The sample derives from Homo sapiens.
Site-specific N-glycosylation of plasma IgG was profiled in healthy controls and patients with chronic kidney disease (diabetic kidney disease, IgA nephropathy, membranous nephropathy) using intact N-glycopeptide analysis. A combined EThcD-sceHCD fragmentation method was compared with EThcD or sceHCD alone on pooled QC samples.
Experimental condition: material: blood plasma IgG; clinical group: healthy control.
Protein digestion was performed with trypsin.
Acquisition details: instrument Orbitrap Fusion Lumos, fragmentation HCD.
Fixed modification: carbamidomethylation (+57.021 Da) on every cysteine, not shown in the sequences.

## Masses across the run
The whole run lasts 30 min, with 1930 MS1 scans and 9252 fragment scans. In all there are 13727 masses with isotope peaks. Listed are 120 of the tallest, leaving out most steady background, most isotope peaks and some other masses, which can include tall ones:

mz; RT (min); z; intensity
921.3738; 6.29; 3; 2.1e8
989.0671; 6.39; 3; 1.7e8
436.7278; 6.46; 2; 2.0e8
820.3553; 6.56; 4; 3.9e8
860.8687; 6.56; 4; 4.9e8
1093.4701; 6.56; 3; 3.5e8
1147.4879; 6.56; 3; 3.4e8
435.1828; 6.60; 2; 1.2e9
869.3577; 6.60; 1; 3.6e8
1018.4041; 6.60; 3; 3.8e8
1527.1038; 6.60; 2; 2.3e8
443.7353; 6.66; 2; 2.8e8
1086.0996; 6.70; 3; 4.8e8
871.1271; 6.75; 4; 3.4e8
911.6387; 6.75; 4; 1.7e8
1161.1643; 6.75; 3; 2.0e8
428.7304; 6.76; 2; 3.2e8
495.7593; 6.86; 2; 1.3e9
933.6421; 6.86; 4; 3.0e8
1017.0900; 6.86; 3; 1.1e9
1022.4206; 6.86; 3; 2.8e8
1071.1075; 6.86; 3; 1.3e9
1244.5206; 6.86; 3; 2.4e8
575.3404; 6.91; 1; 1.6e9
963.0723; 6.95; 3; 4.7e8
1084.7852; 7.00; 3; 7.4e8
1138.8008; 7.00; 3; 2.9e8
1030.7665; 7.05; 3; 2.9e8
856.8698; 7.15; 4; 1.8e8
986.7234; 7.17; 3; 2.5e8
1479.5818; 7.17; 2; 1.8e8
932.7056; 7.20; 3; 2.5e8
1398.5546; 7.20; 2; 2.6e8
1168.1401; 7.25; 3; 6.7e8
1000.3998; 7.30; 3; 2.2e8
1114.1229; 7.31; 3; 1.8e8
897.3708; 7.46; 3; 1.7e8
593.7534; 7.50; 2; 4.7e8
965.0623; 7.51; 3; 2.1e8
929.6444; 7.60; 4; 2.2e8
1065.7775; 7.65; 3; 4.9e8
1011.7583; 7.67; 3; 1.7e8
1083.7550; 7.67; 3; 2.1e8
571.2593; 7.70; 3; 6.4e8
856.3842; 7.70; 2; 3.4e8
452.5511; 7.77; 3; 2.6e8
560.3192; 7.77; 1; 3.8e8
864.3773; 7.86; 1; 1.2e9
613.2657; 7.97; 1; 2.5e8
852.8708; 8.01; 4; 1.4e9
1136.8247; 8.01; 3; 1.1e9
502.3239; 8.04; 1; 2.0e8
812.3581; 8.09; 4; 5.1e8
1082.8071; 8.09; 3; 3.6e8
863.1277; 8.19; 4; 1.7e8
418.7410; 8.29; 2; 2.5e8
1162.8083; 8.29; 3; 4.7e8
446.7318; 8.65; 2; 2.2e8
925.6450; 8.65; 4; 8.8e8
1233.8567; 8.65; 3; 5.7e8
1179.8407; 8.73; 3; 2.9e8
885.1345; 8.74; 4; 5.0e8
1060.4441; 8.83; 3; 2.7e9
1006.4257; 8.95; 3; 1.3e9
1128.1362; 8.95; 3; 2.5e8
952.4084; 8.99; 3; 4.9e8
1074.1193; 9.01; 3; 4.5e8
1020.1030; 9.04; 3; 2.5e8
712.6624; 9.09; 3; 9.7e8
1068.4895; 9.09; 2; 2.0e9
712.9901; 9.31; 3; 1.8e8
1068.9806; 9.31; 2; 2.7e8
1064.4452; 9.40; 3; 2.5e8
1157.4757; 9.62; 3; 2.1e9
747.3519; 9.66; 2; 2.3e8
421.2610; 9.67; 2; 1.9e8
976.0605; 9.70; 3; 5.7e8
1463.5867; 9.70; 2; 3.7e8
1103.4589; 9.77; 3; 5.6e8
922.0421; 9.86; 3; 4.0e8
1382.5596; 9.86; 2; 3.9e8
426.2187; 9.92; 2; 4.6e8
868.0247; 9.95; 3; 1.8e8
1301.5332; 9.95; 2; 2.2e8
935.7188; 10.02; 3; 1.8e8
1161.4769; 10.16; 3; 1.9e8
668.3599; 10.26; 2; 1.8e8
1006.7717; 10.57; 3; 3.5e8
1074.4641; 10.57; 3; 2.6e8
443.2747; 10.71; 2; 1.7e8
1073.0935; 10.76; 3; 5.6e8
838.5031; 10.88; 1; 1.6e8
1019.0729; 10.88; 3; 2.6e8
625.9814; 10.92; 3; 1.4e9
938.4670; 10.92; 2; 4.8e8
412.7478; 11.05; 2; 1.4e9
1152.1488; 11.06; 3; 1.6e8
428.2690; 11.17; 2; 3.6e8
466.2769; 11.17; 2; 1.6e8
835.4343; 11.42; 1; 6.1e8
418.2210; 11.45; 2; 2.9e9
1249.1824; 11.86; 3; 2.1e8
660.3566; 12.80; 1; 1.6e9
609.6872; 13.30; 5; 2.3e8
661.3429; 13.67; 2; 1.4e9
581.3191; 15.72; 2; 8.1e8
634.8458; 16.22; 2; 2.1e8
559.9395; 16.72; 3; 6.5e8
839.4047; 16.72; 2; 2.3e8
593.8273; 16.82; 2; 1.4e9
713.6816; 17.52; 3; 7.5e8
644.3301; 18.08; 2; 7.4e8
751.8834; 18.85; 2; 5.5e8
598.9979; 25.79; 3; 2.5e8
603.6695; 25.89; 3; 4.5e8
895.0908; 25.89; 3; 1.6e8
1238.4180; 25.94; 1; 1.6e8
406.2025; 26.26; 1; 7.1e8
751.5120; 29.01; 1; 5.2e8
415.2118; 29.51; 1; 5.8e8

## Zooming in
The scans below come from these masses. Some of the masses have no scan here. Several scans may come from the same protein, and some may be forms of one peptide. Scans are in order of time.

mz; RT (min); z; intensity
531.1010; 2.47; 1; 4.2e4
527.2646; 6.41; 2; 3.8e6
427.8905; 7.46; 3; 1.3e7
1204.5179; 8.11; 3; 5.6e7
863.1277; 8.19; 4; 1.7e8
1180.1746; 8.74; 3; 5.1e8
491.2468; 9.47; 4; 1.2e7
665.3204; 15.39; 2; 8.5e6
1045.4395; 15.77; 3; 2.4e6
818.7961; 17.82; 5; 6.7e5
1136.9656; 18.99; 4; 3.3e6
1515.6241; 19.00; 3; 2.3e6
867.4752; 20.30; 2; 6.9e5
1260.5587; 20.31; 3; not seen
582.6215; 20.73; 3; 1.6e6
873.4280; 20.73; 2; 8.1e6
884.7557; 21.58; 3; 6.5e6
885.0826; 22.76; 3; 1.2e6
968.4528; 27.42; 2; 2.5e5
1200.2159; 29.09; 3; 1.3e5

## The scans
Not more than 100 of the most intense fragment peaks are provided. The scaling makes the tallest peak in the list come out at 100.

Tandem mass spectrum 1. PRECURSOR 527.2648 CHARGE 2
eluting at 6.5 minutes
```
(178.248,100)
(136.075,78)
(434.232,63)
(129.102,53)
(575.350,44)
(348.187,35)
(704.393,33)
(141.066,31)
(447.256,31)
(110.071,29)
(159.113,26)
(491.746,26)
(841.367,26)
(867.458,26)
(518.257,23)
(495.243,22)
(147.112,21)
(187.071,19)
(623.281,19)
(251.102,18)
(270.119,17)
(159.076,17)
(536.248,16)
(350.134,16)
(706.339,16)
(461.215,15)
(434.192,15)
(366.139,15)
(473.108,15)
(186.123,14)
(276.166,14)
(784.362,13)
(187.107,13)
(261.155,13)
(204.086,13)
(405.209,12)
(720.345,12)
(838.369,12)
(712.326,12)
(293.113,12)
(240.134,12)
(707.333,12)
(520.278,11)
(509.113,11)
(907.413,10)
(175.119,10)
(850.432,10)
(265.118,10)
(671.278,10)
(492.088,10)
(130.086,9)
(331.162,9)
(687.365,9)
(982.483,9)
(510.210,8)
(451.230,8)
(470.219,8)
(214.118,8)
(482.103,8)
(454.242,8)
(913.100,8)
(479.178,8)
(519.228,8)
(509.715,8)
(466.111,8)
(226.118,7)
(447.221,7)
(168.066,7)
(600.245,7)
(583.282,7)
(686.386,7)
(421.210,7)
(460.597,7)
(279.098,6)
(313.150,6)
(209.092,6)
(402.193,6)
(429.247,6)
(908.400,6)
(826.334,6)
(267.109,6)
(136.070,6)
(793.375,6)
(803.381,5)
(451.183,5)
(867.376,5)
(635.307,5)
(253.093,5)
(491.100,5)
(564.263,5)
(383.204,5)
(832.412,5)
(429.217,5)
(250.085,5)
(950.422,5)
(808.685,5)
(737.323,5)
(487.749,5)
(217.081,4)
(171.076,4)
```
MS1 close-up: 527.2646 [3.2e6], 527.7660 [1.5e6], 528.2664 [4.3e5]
Peak identities:
- 147.112: y1 +K
- 261.155: y2 +N
- 348.187: y3 +S
- 405.209: y4 +G
- 982.483: y9
- 491.746: y9^2
- 706.339: b7
- 793.375: b8 +S
- 907.413: b9 +N
- 129.102: y1-18
- 130.086: y1-17
- 331.162: y3-17
- 518.257: prec-18^2
- 136.075: immonium Y
First choice: AVISYDGSNK
P(correct): 45%
Also possible: something else (55%)
From: Immunoglobulin heavy variable 3-30-5 (IGHV3-30-5, P0DP03) (or a close relative), if the peptide is right

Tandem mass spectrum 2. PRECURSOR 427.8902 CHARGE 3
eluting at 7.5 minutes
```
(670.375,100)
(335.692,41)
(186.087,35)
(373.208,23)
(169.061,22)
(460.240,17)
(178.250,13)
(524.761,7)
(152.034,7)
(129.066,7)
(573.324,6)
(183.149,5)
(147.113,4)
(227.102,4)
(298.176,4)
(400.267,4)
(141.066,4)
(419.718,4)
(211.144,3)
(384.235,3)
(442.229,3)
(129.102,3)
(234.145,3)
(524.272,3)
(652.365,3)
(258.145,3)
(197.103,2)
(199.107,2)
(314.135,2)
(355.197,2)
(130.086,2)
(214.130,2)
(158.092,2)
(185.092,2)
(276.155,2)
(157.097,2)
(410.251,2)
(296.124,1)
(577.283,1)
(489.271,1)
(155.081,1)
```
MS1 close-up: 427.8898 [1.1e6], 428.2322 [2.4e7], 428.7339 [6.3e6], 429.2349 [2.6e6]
Peak identities:
- 147.113: y1 +K
- 234.145: y2 +S
- 214.130: b2 +GR
- 524.761: b9^2
- 129.102: y1-18
- 130.086: y1-17
- 197.103: b2-17
First choice: GRFTISRDN[Deamidated]SK
P(correct): 45%
Also possible: something else (55%)
From: Immunoglobulin heavy variable 3-23 (IGHV3-23, P01764) (or a close relative), if the peptide is right

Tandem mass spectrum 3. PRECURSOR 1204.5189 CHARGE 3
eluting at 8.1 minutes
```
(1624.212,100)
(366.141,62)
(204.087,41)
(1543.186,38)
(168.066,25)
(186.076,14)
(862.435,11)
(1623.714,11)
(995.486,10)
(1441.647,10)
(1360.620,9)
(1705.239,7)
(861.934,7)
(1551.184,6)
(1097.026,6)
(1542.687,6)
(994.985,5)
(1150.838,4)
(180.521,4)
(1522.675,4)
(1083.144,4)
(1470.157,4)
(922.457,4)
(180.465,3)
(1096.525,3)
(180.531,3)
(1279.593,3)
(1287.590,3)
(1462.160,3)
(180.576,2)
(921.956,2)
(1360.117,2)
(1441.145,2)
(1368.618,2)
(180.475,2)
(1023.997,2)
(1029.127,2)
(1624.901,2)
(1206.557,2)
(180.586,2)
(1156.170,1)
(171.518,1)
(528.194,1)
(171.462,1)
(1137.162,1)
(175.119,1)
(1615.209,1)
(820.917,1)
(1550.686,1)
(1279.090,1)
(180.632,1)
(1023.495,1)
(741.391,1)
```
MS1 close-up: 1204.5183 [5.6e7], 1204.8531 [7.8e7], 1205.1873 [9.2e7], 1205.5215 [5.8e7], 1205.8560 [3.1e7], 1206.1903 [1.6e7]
Peak identities: nothing assigned
First choice: none found

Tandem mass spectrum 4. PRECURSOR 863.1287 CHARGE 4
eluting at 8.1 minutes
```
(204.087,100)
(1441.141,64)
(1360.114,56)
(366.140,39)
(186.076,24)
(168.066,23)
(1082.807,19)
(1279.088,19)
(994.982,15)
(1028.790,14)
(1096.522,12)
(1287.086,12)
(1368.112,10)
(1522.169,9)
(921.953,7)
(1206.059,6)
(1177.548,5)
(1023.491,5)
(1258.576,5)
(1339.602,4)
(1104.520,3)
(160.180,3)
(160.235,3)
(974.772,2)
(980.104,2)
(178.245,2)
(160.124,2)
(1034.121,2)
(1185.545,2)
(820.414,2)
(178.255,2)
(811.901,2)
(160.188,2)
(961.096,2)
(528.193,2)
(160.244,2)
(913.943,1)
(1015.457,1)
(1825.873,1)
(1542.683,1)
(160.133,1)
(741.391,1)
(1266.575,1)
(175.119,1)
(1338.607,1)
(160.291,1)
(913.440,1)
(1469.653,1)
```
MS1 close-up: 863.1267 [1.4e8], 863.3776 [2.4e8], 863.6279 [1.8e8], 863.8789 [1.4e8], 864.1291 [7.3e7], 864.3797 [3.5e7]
Peak identities: nothing assigned
First choice: unassigned

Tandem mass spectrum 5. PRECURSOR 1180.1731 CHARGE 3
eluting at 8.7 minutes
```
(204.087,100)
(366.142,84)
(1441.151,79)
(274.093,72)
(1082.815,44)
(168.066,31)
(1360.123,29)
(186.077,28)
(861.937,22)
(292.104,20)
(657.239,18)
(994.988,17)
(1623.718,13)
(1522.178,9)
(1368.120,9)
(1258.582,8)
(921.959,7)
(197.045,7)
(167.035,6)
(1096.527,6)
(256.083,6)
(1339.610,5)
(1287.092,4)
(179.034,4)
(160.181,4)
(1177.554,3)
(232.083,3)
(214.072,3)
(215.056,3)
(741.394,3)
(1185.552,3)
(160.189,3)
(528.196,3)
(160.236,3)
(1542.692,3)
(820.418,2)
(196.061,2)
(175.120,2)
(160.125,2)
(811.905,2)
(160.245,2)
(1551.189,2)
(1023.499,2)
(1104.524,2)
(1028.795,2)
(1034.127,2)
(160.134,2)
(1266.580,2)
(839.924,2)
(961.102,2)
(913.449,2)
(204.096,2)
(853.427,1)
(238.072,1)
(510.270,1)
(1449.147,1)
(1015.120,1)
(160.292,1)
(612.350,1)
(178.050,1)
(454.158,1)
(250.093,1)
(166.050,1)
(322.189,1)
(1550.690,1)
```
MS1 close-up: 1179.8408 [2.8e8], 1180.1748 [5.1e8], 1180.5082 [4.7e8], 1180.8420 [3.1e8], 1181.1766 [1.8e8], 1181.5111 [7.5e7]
Peak identities:
- 175.120: y1 +R
- 322.189: y2 +F
- 510.270: y4 +ST
- 612.350: b5
- 741.394: b6 +E
- 168.066: oxonium HexNAc-2H2O
- 186.077: oxonium HexNAc-H2O
- 204.087: oxonium HexNAc
- 274.093: oxonium NeuAc-H2O
- 292.104: oxonium NeuAc
- 366.142: oxonium HexHexNAc
- 528.196: oxonium Hex2HexNAc
- 657.239: oxonium HexHexNAcNeuAc
- 820.418: Y0^2
- 921.959: Y1^2
- 994.988: Y1+Fuc^2
- 1023.499: Y2^2
- 1096.527: Y2+Fuc^2
- 1104.524: Y3^2
- 1185.552: Y4^2
- 1266.580: Y5^2
First choice: TKPREEQFN[Glycan:HexNAc4Hex4Fuc1NeuAc1]STFR selected as M+1
P(correct): 90%
From: Immunoglobulin heavy constant gamma 2 (IGHG2, P01859)

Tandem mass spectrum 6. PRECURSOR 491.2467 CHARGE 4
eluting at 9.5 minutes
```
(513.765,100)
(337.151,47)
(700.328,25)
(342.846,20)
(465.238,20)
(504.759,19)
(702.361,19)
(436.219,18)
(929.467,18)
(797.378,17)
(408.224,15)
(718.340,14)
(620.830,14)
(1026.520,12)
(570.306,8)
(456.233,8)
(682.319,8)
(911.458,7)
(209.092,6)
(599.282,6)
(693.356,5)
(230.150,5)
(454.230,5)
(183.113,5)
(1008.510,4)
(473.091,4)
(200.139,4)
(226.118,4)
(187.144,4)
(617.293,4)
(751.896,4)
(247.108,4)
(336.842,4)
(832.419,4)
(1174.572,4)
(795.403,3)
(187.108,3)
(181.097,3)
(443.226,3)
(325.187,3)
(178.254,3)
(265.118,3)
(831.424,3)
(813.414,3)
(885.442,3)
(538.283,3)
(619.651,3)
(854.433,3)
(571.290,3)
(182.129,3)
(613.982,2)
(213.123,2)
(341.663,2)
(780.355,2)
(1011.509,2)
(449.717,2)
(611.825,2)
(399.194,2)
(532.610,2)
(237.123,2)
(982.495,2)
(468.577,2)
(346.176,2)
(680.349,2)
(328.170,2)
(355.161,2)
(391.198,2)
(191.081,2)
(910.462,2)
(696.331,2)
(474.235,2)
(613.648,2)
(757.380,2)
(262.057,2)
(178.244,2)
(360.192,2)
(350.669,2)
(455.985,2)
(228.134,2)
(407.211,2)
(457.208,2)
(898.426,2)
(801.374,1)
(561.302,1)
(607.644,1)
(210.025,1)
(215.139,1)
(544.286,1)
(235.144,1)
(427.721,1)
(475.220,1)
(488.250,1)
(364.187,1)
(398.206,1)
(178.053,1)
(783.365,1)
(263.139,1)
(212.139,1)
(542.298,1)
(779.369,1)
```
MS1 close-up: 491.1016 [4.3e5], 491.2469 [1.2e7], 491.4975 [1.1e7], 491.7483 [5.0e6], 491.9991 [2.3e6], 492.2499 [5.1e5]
Peak identities: nothing assigned
First choice: not identified

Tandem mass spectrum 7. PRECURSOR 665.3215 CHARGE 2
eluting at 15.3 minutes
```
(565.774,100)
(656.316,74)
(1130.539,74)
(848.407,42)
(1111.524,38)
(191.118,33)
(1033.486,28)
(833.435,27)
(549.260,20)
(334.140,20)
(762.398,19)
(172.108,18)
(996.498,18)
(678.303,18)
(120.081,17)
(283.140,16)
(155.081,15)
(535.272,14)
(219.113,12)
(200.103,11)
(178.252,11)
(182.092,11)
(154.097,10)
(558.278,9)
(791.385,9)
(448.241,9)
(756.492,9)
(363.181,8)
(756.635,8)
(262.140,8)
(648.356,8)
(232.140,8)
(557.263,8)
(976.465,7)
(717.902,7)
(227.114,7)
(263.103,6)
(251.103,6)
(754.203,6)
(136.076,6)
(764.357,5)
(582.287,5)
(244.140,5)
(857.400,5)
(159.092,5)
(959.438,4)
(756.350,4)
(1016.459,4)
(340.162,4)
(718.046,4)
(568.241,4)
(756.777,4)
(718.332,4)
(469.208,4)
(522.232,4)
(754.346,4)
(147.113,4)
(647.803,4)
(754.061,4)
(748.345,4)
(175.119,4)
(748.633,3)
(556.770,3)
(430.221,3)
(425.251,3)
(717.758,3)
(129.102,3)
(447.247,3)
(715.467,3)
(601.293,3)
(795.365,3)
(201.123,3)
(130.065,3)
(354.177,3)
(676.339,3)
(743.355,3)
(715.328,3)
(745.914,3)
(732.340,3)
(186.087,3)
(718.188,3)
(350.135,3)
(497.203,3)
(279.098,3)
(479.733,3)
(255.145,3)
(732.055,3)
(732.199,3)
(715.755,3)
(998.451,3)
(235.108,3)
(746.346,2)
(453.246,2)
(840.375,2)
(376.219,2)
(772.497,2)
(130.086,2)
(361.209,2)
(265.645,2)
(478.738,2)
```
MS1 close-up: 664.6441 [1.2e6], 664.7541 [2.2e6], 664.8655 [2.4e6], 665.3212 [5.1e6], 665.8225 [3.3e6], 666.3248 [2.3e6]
Peak identities:
- 147.113: y1 +K
- 262.140: y2 +D
- 361.209: y3 +V
- 448.241: y4 +S
- 535.272: y5 +S
- 648.356: y6 +L
- 762.398: y7 +N
- 833.435: y8 +A
- 996.498: y9 +Y
- 1111.524: y10 +D
- 219.113: b2 +AF
- 334.140: b3 +D
- 497.203: b4 +Y
- 568.241: b5 +A
- 795.365: b7 +NL
- 129.102: y1-18
- 130.086: y1-17
- 191.118: a2
- 469.208: a4
- 656.316: prec-18^2
- 350.135: int. DYA
- 120.081: immonium F
- 136.076: immonium Y
First choice: AFDYANLSSVDK
P(correct): 99%
From: Protease 1 (P15636, Achromobacter lyticus), a common contaminant

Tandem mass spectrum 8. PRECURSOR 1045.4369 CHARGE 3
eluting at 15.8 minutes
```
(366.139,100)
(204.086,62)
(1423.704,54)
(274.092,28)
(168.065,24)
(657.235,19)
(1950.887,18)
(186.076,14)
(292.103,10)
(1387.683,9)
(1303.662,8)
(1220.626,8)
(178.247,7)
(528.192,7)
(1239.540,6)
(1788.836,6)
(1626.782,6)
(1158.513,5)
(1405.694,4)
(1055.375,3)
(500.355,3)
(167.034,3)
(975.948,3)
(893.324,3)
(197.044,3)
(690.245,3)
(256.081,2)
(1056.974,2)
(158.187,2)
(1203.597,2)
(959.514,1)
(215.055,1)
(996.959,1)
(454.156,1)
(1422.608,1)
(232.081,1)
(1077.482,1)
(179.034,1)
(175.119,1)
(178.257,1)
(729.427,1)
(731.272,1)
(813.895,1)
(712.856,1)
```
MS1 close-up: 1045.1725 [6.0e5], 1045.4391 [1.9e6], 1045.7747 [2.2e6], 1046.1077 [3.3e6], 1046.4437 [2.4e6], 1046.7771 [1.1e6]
Peak identities:
- 175.119: y1 +R
- 500.355: y4 +LLV
- 729.427: y6 +ND
- 959.514: y8 +TE
- 168.065: oxonium HexNAc-2H2O
- 186.076: oxonium HexNAc-H2O
- 204.086: oxonium HexNAc
- 274.092: oxonium NeuAc-H2O
- 292.103: oxonium NeuAc
- 366.139: oxonium HexHexNAc
- 528.192: oxonium Hex2HexNAc
- 657.235: oxonium HexHexNAcNeuAc
- 813.895: Y2^2
- 975.948: Y4^2
- 1056.974: Y5^2
- 1220.626: Y0
- 1423.704: Y1
- 1626.782: Y2
- 1788.836: Y3
- 1950.887: Y4
First choice: N[Glycan:HexNAc4Hex5NeuAc1]FTENDLLVR
P(correct): 90%
From: Prothrombin (F2, P00734)

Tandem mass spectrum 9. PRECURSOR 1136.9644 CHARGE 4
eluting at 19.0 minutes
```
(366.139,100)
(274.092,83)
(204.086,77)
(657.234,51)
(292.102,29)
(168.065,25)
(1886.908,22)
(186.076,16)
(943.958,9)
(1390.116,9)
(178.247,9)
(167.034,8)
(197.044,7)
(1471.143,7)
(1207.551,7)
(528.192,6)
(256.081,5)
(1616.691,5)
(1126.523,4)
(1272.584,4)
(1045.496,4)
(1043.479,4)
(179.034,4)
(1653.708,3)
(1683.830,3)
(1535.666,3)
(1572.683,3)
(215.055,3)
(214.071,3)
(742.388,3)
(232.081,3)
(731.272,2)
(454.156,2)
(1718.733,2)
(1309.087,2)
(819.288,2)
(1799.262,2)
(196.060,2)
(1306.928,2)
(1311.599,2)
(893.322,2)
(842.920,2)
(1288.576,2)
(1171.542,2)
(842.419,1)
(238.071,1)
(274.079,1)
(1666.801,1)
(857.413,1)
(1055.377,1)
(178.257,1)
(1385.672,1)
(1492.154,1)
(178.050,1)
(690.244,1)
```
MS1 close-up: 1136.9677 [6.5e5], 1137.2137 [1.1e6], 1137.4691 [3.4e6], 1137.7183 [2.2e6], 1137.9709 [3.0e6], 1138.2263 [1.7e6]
Peak identities:
- 742.388: y5
- 857.413: y6 +D
- 1043.479: y8 +GE
- 1171.542: y9 +Q
- 1272.584: y10 +T
- 1385.672: y11 +L
- 168.065: oxonium HexNAc-2H2O
- 186.076: oxonium HexNAc-H2O
- 204.086: oxonium HexNAc
- 274.092: oxonium NeuAc-H2O
- 292.102: oxonium NeuAc
- 366.139: oxonium HexHexNAc
- 528.192: oxonium Hex2HexNAc
- 657.234: oxonium HexHexNAcNeuAc
- 842.419: Y0^2
- 943.958: Y1^2
- 1045.496: Y2^2
- 1126.523: Y3^2
- 1207.551: Y4^2
- 1288.576: Y5^2
- 1683.830: Y0
- 1886.908: Y1
- 842.920: Y0^2 iso1
First choice: LAN[Glycan:HexNAc5Hex6NeuAc3]LTQGEDQYYLR
P(correct): 90%
From: Clusterin (CLU, P10909)

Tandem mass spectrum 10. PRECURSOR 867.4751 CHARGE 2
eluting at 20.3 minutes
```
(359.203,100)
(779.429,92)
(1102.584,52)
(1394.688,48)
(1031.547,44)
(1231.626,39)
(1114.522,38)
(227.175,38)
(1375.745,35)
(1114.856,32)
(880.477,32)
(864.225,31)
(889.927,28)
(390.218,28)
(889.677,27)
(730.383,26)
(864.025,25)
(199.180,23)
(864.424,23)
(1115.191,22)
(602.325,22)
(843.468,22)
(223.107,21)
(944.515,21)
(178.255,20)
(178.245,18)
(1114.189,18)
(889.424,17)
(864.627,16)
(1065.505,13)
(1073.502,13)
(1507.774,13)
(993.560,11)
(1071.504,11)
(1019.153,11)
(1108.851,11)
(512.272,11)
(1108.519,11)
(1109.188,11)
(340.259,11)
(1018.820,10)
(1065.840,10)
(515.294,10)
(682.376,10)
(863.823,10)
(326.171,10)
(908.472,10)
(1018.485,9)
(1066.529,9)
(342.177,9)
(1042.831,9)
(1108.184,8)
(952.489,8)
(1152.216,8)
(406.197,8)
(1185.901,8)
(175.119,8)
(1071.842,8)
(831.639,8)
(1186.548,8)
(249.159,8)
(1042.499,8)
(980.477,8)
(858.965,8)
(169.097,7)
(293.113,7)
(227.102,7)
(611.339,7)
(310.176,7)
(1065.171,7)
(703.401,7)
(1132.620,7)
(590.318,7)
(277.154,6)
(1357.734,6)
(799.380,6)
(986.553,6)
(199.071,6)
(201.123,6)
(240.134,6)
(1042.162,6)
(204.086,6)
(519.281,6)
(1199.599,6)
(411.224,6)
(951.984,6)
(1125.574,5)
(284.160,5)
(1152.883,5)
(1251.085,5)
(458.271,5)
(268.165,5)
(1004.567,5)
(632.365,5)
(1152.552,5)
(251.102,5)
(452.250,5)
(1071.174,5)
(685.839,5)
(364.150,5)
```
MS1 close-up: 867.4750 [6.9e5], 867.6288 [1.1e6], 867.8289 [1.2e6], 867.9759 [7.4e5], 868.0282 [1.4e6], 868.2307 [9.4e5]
Peak identities:
- 175.119: y1 +R
- 1102.584: y9
- 1231.626: y10 +E
- 1394.688: y11 +Y
- 1507.774: y12 +I
- 227.175: b2 +LL
- 340.259: b3 +I
- 632.365: b5 +YE
- 199.180: a2
- 858.965: prec-17^2
First choice: LLIYEEVARMPPFR
P(correct): 35%
Also possible: something else (65%)
From: MAGUK p55 subfamily member 2 (MPP2, Q14168), if the peptide is right

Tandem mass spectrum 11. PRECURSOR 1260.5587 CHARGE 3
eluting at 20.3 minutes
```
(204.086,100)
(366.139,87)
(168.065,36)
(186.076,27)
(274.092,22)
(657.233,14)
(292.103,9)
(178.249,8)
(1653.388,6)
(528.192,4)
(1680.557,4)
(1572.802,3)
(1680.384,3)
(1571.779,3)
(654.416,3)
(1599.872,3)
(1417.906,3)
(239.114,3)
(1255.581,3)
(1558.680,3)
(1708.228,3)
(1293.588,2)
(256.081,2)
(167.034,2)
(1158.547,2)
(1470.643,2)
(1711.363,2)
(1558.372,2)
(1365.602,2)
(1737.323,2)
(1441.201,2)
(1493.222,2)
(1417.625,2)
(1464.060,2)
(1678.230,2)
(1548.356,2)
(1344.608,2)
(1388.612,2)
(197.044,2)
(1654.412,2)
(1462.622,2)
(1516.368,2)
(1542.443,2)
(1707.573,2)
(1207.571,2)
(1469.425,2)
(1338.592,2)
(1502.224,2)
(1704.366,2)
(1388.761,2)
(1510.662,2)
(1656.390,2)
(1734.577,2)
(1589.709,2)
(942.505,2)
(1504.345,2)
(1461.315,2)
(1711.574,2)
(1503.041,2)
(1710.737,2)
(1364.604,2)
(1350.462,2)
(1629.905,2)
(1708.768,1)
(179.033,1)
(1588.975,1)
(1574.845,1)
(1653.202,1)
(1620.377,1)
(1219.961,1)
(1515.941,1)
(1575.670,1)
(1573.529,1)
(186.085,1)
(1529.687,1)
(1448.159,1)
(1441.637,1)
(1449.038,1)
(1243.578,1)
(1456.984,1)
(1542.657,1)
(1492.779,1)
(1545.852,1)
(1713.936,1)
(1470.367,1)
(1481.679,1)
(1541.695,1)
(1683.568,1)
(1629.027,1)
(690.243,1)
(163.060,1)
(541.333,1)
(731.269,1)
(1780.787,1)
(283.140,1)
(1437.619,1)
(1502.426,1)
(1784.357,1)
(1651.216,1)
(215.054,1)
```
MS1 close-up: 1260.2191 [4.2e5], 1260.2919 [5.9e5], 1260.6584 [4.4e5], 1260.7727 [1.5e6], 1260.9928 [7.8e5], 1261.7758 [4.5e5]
Peak identities: nothing assigned
First choice: not identified

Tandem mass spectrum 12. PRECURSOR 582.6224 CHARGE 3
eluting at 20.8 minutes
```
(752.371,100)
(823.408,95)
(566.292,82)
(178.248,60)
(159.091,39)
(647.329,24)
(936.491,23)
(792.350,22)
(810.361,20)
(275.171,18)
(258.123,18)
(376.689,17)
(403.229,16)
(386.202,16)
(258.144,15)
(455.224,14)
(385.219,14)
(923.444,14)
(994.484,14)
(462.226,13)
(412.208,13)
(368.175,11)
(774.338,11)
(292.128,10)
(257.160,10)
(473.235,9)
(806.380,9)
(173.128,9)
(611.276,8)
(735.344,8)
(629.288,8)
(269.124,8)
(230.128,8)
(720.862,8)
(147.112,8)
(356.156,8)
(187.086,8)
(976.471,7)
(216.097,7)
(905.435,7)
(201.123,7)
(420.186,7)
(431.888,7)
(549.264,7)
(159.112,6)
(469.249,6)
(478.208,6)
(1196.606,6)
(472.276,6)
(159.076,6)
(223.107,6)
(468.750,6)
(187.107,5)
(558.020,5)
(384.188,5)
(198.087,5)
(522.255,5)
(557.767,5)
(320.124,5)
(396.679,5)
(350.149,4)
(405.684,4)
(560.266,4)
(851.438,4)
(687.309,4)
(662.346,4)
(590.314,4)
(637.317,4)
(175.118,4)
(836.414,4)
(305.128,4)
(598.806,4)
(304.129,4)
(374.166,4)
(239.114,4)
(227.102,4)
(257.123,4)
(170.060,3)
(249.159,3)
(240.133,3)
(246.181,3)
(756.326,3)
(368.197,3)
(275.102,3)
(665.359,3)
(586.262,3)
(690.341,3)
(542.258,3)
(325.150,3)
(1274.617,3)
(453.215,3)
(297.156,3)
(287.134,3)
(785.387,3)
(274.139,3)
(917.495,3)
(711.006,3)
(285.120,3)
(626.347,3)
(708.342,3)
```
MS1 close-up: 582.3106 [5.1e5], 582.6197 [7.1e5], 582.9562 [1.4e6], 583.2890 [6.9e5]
Peak identities:
- 147.112: y1 +K
- 275.171: y2 +Q
- 403.229: y3 +Q
- 566.292: y4 +Y
- 752.371: y5 +W
- 376.689: y5^2
- 823.408: y6 +A
- 412.208: y6^2
- 936.491: y7 +L
- 468.750: y7^2
- 637.317: y10^2 +SSY
- 159.076: b2 +AS
- 287.134: b3 +Q
- 374.166: b4 +S
- 473.235: b5 +V
- 560.266: b6 +S
- 810.361: b8 +SY
- 923.444: b9 +L
- 994.484: b10 +A
- 257.160: y2-18
- 258.144: y2-17
- 385.219: y3-18
- 386.202: y3-17
- 549.264: y4-17
- 735.344: y5-17
- 368.175: y5-17^2
- 806.380: y6-17
- 785.387: y13-18^2
- 269.124: b3-18
- 356.156: b4-18
- 455.224: b5-18
- 542.258: b6-18
- 629.288: b7-18
- 792.350: b8-18
- 905.435: b9-18
- 976.471: b10-18
- 159.112: int. SV-28
- 187.107: int. SV
- 198.087: int. SQ-18
- 216.097: int. SQ
- 230.128: int. AW-28
- 257.123: int. QQ
- 258.123: int. AW
- 274.139: int. SVS
- 292.128: int. YQ
- 350.149: int. WY
- 420.186: int. YQQ
- 478.208: int. WYQ
- 159.091: immonium W
- 469.249: y7^2 iso1
First choice: ASQSVSSYLAWYQQK
P(correct): 99%
From: Immunoglobulin kappa variable 3D-11 (IGKV3D-11, A0A0A0MRZ8) (or a close relative)

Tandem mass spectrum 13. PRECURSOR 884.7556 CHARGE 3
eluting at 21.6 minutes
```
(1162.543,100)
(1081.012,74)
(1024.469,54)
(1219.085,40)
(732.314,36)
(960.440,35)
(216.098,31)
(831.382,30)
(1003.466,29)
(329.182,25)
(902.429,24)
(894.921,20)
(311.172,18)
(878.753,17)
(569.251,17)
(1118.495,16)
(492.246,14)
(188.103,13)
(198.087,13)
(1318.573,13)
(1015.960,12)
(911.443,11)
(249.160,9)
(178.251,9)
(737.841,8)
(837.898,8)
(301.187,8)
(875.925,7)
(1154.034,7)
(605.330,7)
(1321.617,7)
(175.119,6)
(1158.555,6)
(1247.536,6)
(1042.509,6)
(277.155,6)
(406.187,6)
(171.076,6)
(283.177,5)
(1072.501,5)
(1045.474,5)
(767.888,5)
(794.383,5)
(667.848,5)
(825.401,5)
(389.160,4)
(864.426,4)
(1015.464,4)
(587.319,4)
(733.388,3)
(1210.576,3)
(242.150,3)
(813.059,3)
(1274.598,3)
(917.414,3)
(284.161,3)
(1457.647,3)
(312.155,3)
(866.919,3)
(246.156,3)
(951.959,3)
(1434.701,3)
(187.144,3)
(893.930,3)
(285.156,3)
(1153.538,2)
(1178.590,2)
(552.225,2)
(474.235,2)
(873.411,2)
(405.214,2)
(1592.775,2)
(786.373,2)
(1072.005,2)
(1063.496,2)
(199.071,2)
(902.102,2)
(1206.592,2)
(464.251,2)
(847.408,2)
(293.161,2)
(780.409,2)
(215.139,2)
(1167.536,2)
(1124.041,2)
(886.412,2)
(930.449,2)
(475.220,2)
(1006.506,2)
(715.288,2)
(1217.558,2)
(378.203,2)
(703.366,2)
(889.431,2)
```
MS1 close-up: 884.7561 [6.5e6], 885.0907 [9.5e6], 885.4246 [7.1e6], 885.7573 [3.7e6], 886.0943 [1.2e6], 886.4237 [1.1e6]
Peak identities:
- 175.119: y1 +R
- 246.156: y2 +A
- 406.187: y3 +C
- 569.251: y4 +Y
- 732.314: y5 +Y
- 831.382: y6 +V
- 1003.466: y8 +TA
- 1118.495: y9 +D
- 1247.536: y10 +E
- 1318.573: y11 +A
- 737.841: y12^2 +R
- 794.383: y13^2 +L
- 837.898: y14^2 +S
- 894.921: y15^2 +N
- 960.440: y16^2 +M
- 1024.469: y17^2 +Q
- 1081.012: y18^2 +L
- 1162.543: y19^2 +Y
- 1219.085: y20^2 +L
- 813.059: y20^3
- 216.098: b2 +NT
- 329.182: b3 +L
- 492.246: b4 +Y
- 605.330: b5 +L
- 733.388: b6 +Q
- 864.426: b7 +M
- 1178.590: b10 +NSL
- 667.848: b11^2 +R
- 703.366: b12^2 +A
- 767.888: b13^2 +E
- 825.401: b14^2 +D
- 875.925: b15^2 +T
- 911.443: b16^2 +A
- 1042.509: b18^2 +VY
- 1124.041: b19^2 +Y
- 389.160: y3-17
- 552.225: y4-17
- 715.288: y5-17
- 1457.647: y12-17
- 886.412: y15-17^2
- 1015.464: y17-18^2
- 1015.960: y17-17^2
- 1072.005: y18-18^2
- 1072.501: y18-17^2
- 1153.538: y19-18^2
- 1154.034: y19-17^2
- 1210.576: y20-17^2
- 198.087: b2-18
- 199.071: b2-17
- 311.172: b3-18
- 312.155: b3-17
- 474.235: b4-18
- 475.220: b4-17
- 587.319: b5-18
- 847.408: b7-17
- 866.919: b15-18^2
- 188.103: a2
- 301.187: a3
- 464.251: a4
- 878.753: prec-18^3
- 187.144: int. TL-28
- 215.139: int. TL
- 242.150: int. LQ
- 249.160: int. LY-28
- 277.155: int. LY
- 378.203: int. TLY
- 405.214: int. YLQ
First choice: NTLYLQMNSLRAEDTAVYYCAR
P(correct): 99%
From: Immunoglobulin heavy variable 3-30-3 (IGHV3-30-3, P0DP02) (or a close relative)

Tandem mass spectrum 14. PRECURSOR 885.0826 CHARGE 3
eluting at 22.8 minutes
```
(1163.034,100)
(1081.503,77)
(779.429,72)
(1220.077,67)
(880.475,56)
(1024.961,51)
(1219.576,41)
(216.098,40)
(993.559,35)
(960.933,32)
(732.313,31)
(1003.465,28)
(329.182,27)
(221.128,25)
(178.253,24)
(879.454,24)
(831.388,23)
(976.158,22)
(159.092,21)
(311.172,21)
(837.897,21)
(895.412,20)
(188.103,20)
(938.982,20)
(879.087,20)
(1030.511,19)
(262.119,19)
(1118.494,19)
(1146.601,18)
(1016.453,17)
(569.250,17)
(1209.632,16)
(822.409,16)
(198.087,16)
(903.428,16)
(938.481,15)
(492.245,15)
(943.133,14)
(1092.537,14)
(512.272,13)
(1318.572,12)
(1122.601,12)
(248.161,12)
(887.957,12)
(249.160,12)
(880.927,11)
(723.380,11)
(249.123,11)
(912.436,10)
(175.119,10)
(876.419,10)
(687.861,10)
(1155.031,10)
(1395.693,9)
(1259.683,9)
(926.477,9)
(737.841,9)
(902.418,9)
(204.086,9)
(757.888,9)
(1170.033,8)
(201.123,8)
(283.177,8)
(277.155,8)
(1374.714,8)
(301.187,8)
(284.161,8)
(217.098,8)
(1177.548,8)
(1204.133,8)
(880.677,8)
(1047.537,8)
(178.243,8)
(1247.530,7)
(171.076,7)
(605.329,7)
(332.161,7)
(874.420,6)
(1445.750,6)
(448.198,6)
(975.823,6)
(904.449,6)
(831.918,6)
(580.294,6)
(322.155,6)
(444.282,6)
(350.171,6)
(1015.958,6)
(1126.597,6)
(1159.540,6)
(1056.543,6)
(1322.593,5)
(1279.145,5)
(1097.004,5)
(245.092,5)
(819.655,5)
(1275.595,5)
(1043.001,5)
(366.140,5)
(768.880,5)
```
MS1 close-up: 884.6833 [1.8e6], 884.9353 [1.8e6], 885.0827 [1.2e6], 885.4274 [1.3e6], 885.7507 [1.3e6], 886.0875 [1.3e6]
Against scan 13, this peptide measures about 0.98 Da heavier. The peaks in common include scan 13's y5, y6, y8, y9, y10, y11, y12^2 and y14^2. Shifted by that mass, divided by the ion's charge: scan 13's b15^2 to 876.419, b18^2 to 1043.001, y15^2 to 895.412, y16^2 to 960.933, y17^2 to 1024.961.
Peak identities:
- 175.119: y1 +R
- 569.250: y4 +YCA
- 732.313: y5 +Y
- 831.388: y6 +V
- 902.418: y7 +A
- 1003.465: y8 +T
- 1118.494: y9 +D
- 1247.530: y10 +E
- 1318.572: y11 +A
- 737.841: y12^2 +R
- 837.897: y14^2 +SL
- 895.412: y15^2 +N[Deamidated]
- 960.933: y16^2 +M
- 1024.961: y17^2 +Q
- 1081.503: y18^2 +L
- 1163.034: y19^2 +Y
- 1219.576: y20^2 +L
- 216.098: b2 +NT
- 329.182: b3 +L
- 492.245: b4 +Y
- 605.329: b5 +L
- 876.419: b15^2
- 1043.001: b18^2 +AVY
- 1015.958: y17-18^2
- 1016.453: y17-17^2
- 198.087: b2-18
- 311.172: b3-18
- 903.428: b16-17^2
- 188.103: a2
- 301.187: a3
- 879.087: prec-18^3
- 201.123: int. SL
- 249.160: int. LY-28
- 277.155: int. LY
- 1220.077: y20^2 iso1
First choice: NTLYLQMN[Deamidated]SLRAEDTAVYYCAR
P(correct): 99%
From: Immunoglobulin heavy variable 3-30-3 (IGHV3-30-3, P0DP02) (or a close relative)

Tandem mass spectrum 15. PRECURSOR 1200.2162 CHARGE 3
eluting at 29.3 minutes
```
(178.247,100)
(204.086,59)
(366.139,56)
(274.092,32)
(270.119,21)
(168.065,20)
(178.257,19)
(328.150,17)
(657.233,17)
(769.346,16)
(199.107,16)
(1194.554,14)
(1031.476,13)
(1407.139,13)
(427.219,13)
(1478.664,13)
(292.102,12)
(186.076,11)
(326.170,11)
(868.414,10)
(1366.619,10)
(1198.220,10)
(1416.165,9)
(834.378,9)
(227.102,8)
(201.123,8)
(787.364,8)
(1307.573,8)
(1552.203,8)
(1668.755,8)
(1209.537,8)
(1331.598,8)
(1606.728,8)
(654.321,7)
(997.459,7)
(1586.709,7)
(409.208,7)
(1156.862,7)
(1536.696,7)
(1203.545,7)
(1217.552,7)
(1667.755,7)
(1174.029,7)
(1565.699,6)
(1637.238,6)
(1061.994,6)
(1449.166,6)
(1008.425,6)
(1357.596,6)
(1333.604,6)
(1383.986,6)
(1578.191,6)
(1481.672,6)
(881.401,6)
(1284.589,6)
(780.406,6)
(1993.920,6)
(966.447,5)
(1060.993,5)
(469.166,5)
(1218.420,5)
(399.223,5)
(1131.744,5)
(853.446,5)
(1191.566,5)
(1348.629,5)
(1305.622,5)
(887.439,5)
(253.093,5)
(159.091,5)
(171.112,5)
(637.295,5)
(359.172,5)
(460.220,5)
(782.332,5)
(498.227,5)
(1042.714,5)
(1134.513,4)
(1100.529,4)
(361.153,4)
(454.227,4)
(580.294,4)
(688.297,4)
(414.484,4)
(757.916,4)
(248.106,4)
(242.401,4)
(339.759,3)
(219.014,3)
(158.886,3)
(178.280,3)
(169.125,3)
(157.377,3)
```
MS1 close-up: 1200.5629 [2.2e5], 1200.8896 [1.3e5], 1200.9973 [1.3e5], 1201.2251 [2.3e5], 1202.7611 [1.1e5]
Peak identities:
- 270.119: y2 +HN
- 498.227: y4 +EV
- 654.321: y6 +GV
- 769.346: y7 +D
- 868.414: y8 +V
- 1031.476: y9 +Y
- 1217.552: y10 +W
- 1331.598: y11 +N
- 1478.664: y12 +F
- 1606.728: y13 +Q
- 966.447: y16^2 +PEV
- 1307.573: y22^2
- 1586.709: y27^2
- 199.107: b2 +TP
- 328.150: b3 +E
- 427.219: b4 +V
- 688.297: b6 +TC
- 787.364: b7 +V
- 1100.529: b10 +VVD
- 1667.755: b15
- 834.378: b15^2
- 1060.993: b19^2
- 1284.589: b22^2 +FNW
- 253.093: y2-17
- 637.295: y6-17
- 1578.191: y27-17^2
- 409.208: b4-18
- 1357.596: b23-17^2
- 1407.139: b24-17^2
- 171.112: a2
- 399.223: a4
- 326.170: int. PEV
- 359.172: int. CVV
- 361.153: int. VTC
- 454.227: int. PEVQ
- 460.220: int. VTCV
- 469.166: int. SHED
- 159.091: immonium W
- 1668.755: b15 iso1
First choice: TPEVTCVVVDVSHEDPEVQFNWYVDGVEVHN
P(correct): 99%
From: Immunoglobulin heavy constant gamma 2 (IGHG2, P01859)

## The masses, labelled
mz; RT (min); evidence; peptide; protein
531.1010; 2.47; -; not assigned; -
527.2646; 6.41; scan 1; AVISYDGSNK (only a guess); IGHV3-30-5 (or a close relative), if the peptide is right
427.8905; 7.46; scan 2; GRFTISRDN[Deamidated]SK (only a guess); IGHV3-23 (or a close relative), if the peptide is right
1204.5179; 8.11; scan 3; not assigned; -
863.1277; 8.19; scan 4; not assigned; -
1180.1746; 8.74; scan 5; TKPREEQFN[Glycan:HexNAc4Hex4Fuc1NeuAc1]STFR selected as M+1; IGHG2
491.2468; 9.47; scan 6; not assigned; -
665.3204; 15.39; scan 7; AFDYANLSSVDK; Protease 1 (P15636) of Achromobacter lyticus, a contaminant
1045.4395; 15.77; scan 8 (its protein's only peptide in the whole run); N[Glycan:HexNAc4Hex5NeuAc1]FTENDLLVR; F2 (rests on one peptide)
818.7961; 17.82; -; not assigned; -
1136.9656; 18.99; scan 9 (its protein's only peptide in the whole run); LAN[Glycan:HexNAc5Hex6NeuAc3]LTQGEDQYYLR; CLU (rests on one peptide)
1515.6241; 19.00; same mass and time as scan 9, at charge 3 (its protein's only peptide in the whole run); LAN[Glycan:HexNAc5Hex6NeuAc3]LTQGEDQYYLR; CLU (rests on one peptide)
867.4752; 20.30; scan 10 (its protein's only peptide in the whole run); LLIYEEVARMPPFR (only a guess); MPP2, if the peptide is right (rests on one peptide)
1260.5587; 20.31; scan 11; not assigned; -
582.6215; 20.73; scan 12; ASQSVSSYLAWYQQK; IGKV3D-11 (or a close relative)
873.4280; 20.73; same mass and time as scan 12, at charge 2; ASQSVSSYLAWYQQK; IGKV3D-11 (or a close relative)
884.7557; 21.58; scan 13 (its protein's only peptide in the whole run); NTLYLQMNSLRAEDTAVYYCAR; IGHV3-30-3 (or a close relative) (rests on one peptide)
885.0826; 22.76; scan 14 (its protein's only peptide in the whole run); NTLYLQMN[Deamidated]SLRAEDTAVYYCAR; IGHV3-30-3 (or a close relative) (rests on one peptide)
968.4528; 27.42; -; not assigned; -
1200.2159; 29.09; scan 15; TPEVTCVVVDVSHEDPEVQFNWYVDGVEVHN; IGHG2

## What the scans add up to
- Scans 5 and 15: 2 peptides of Immunoglobulin heavy constant gamma 2 (IGHG2, P01859). These scans cover residues 135-165 and 168-180 of its 395 residues.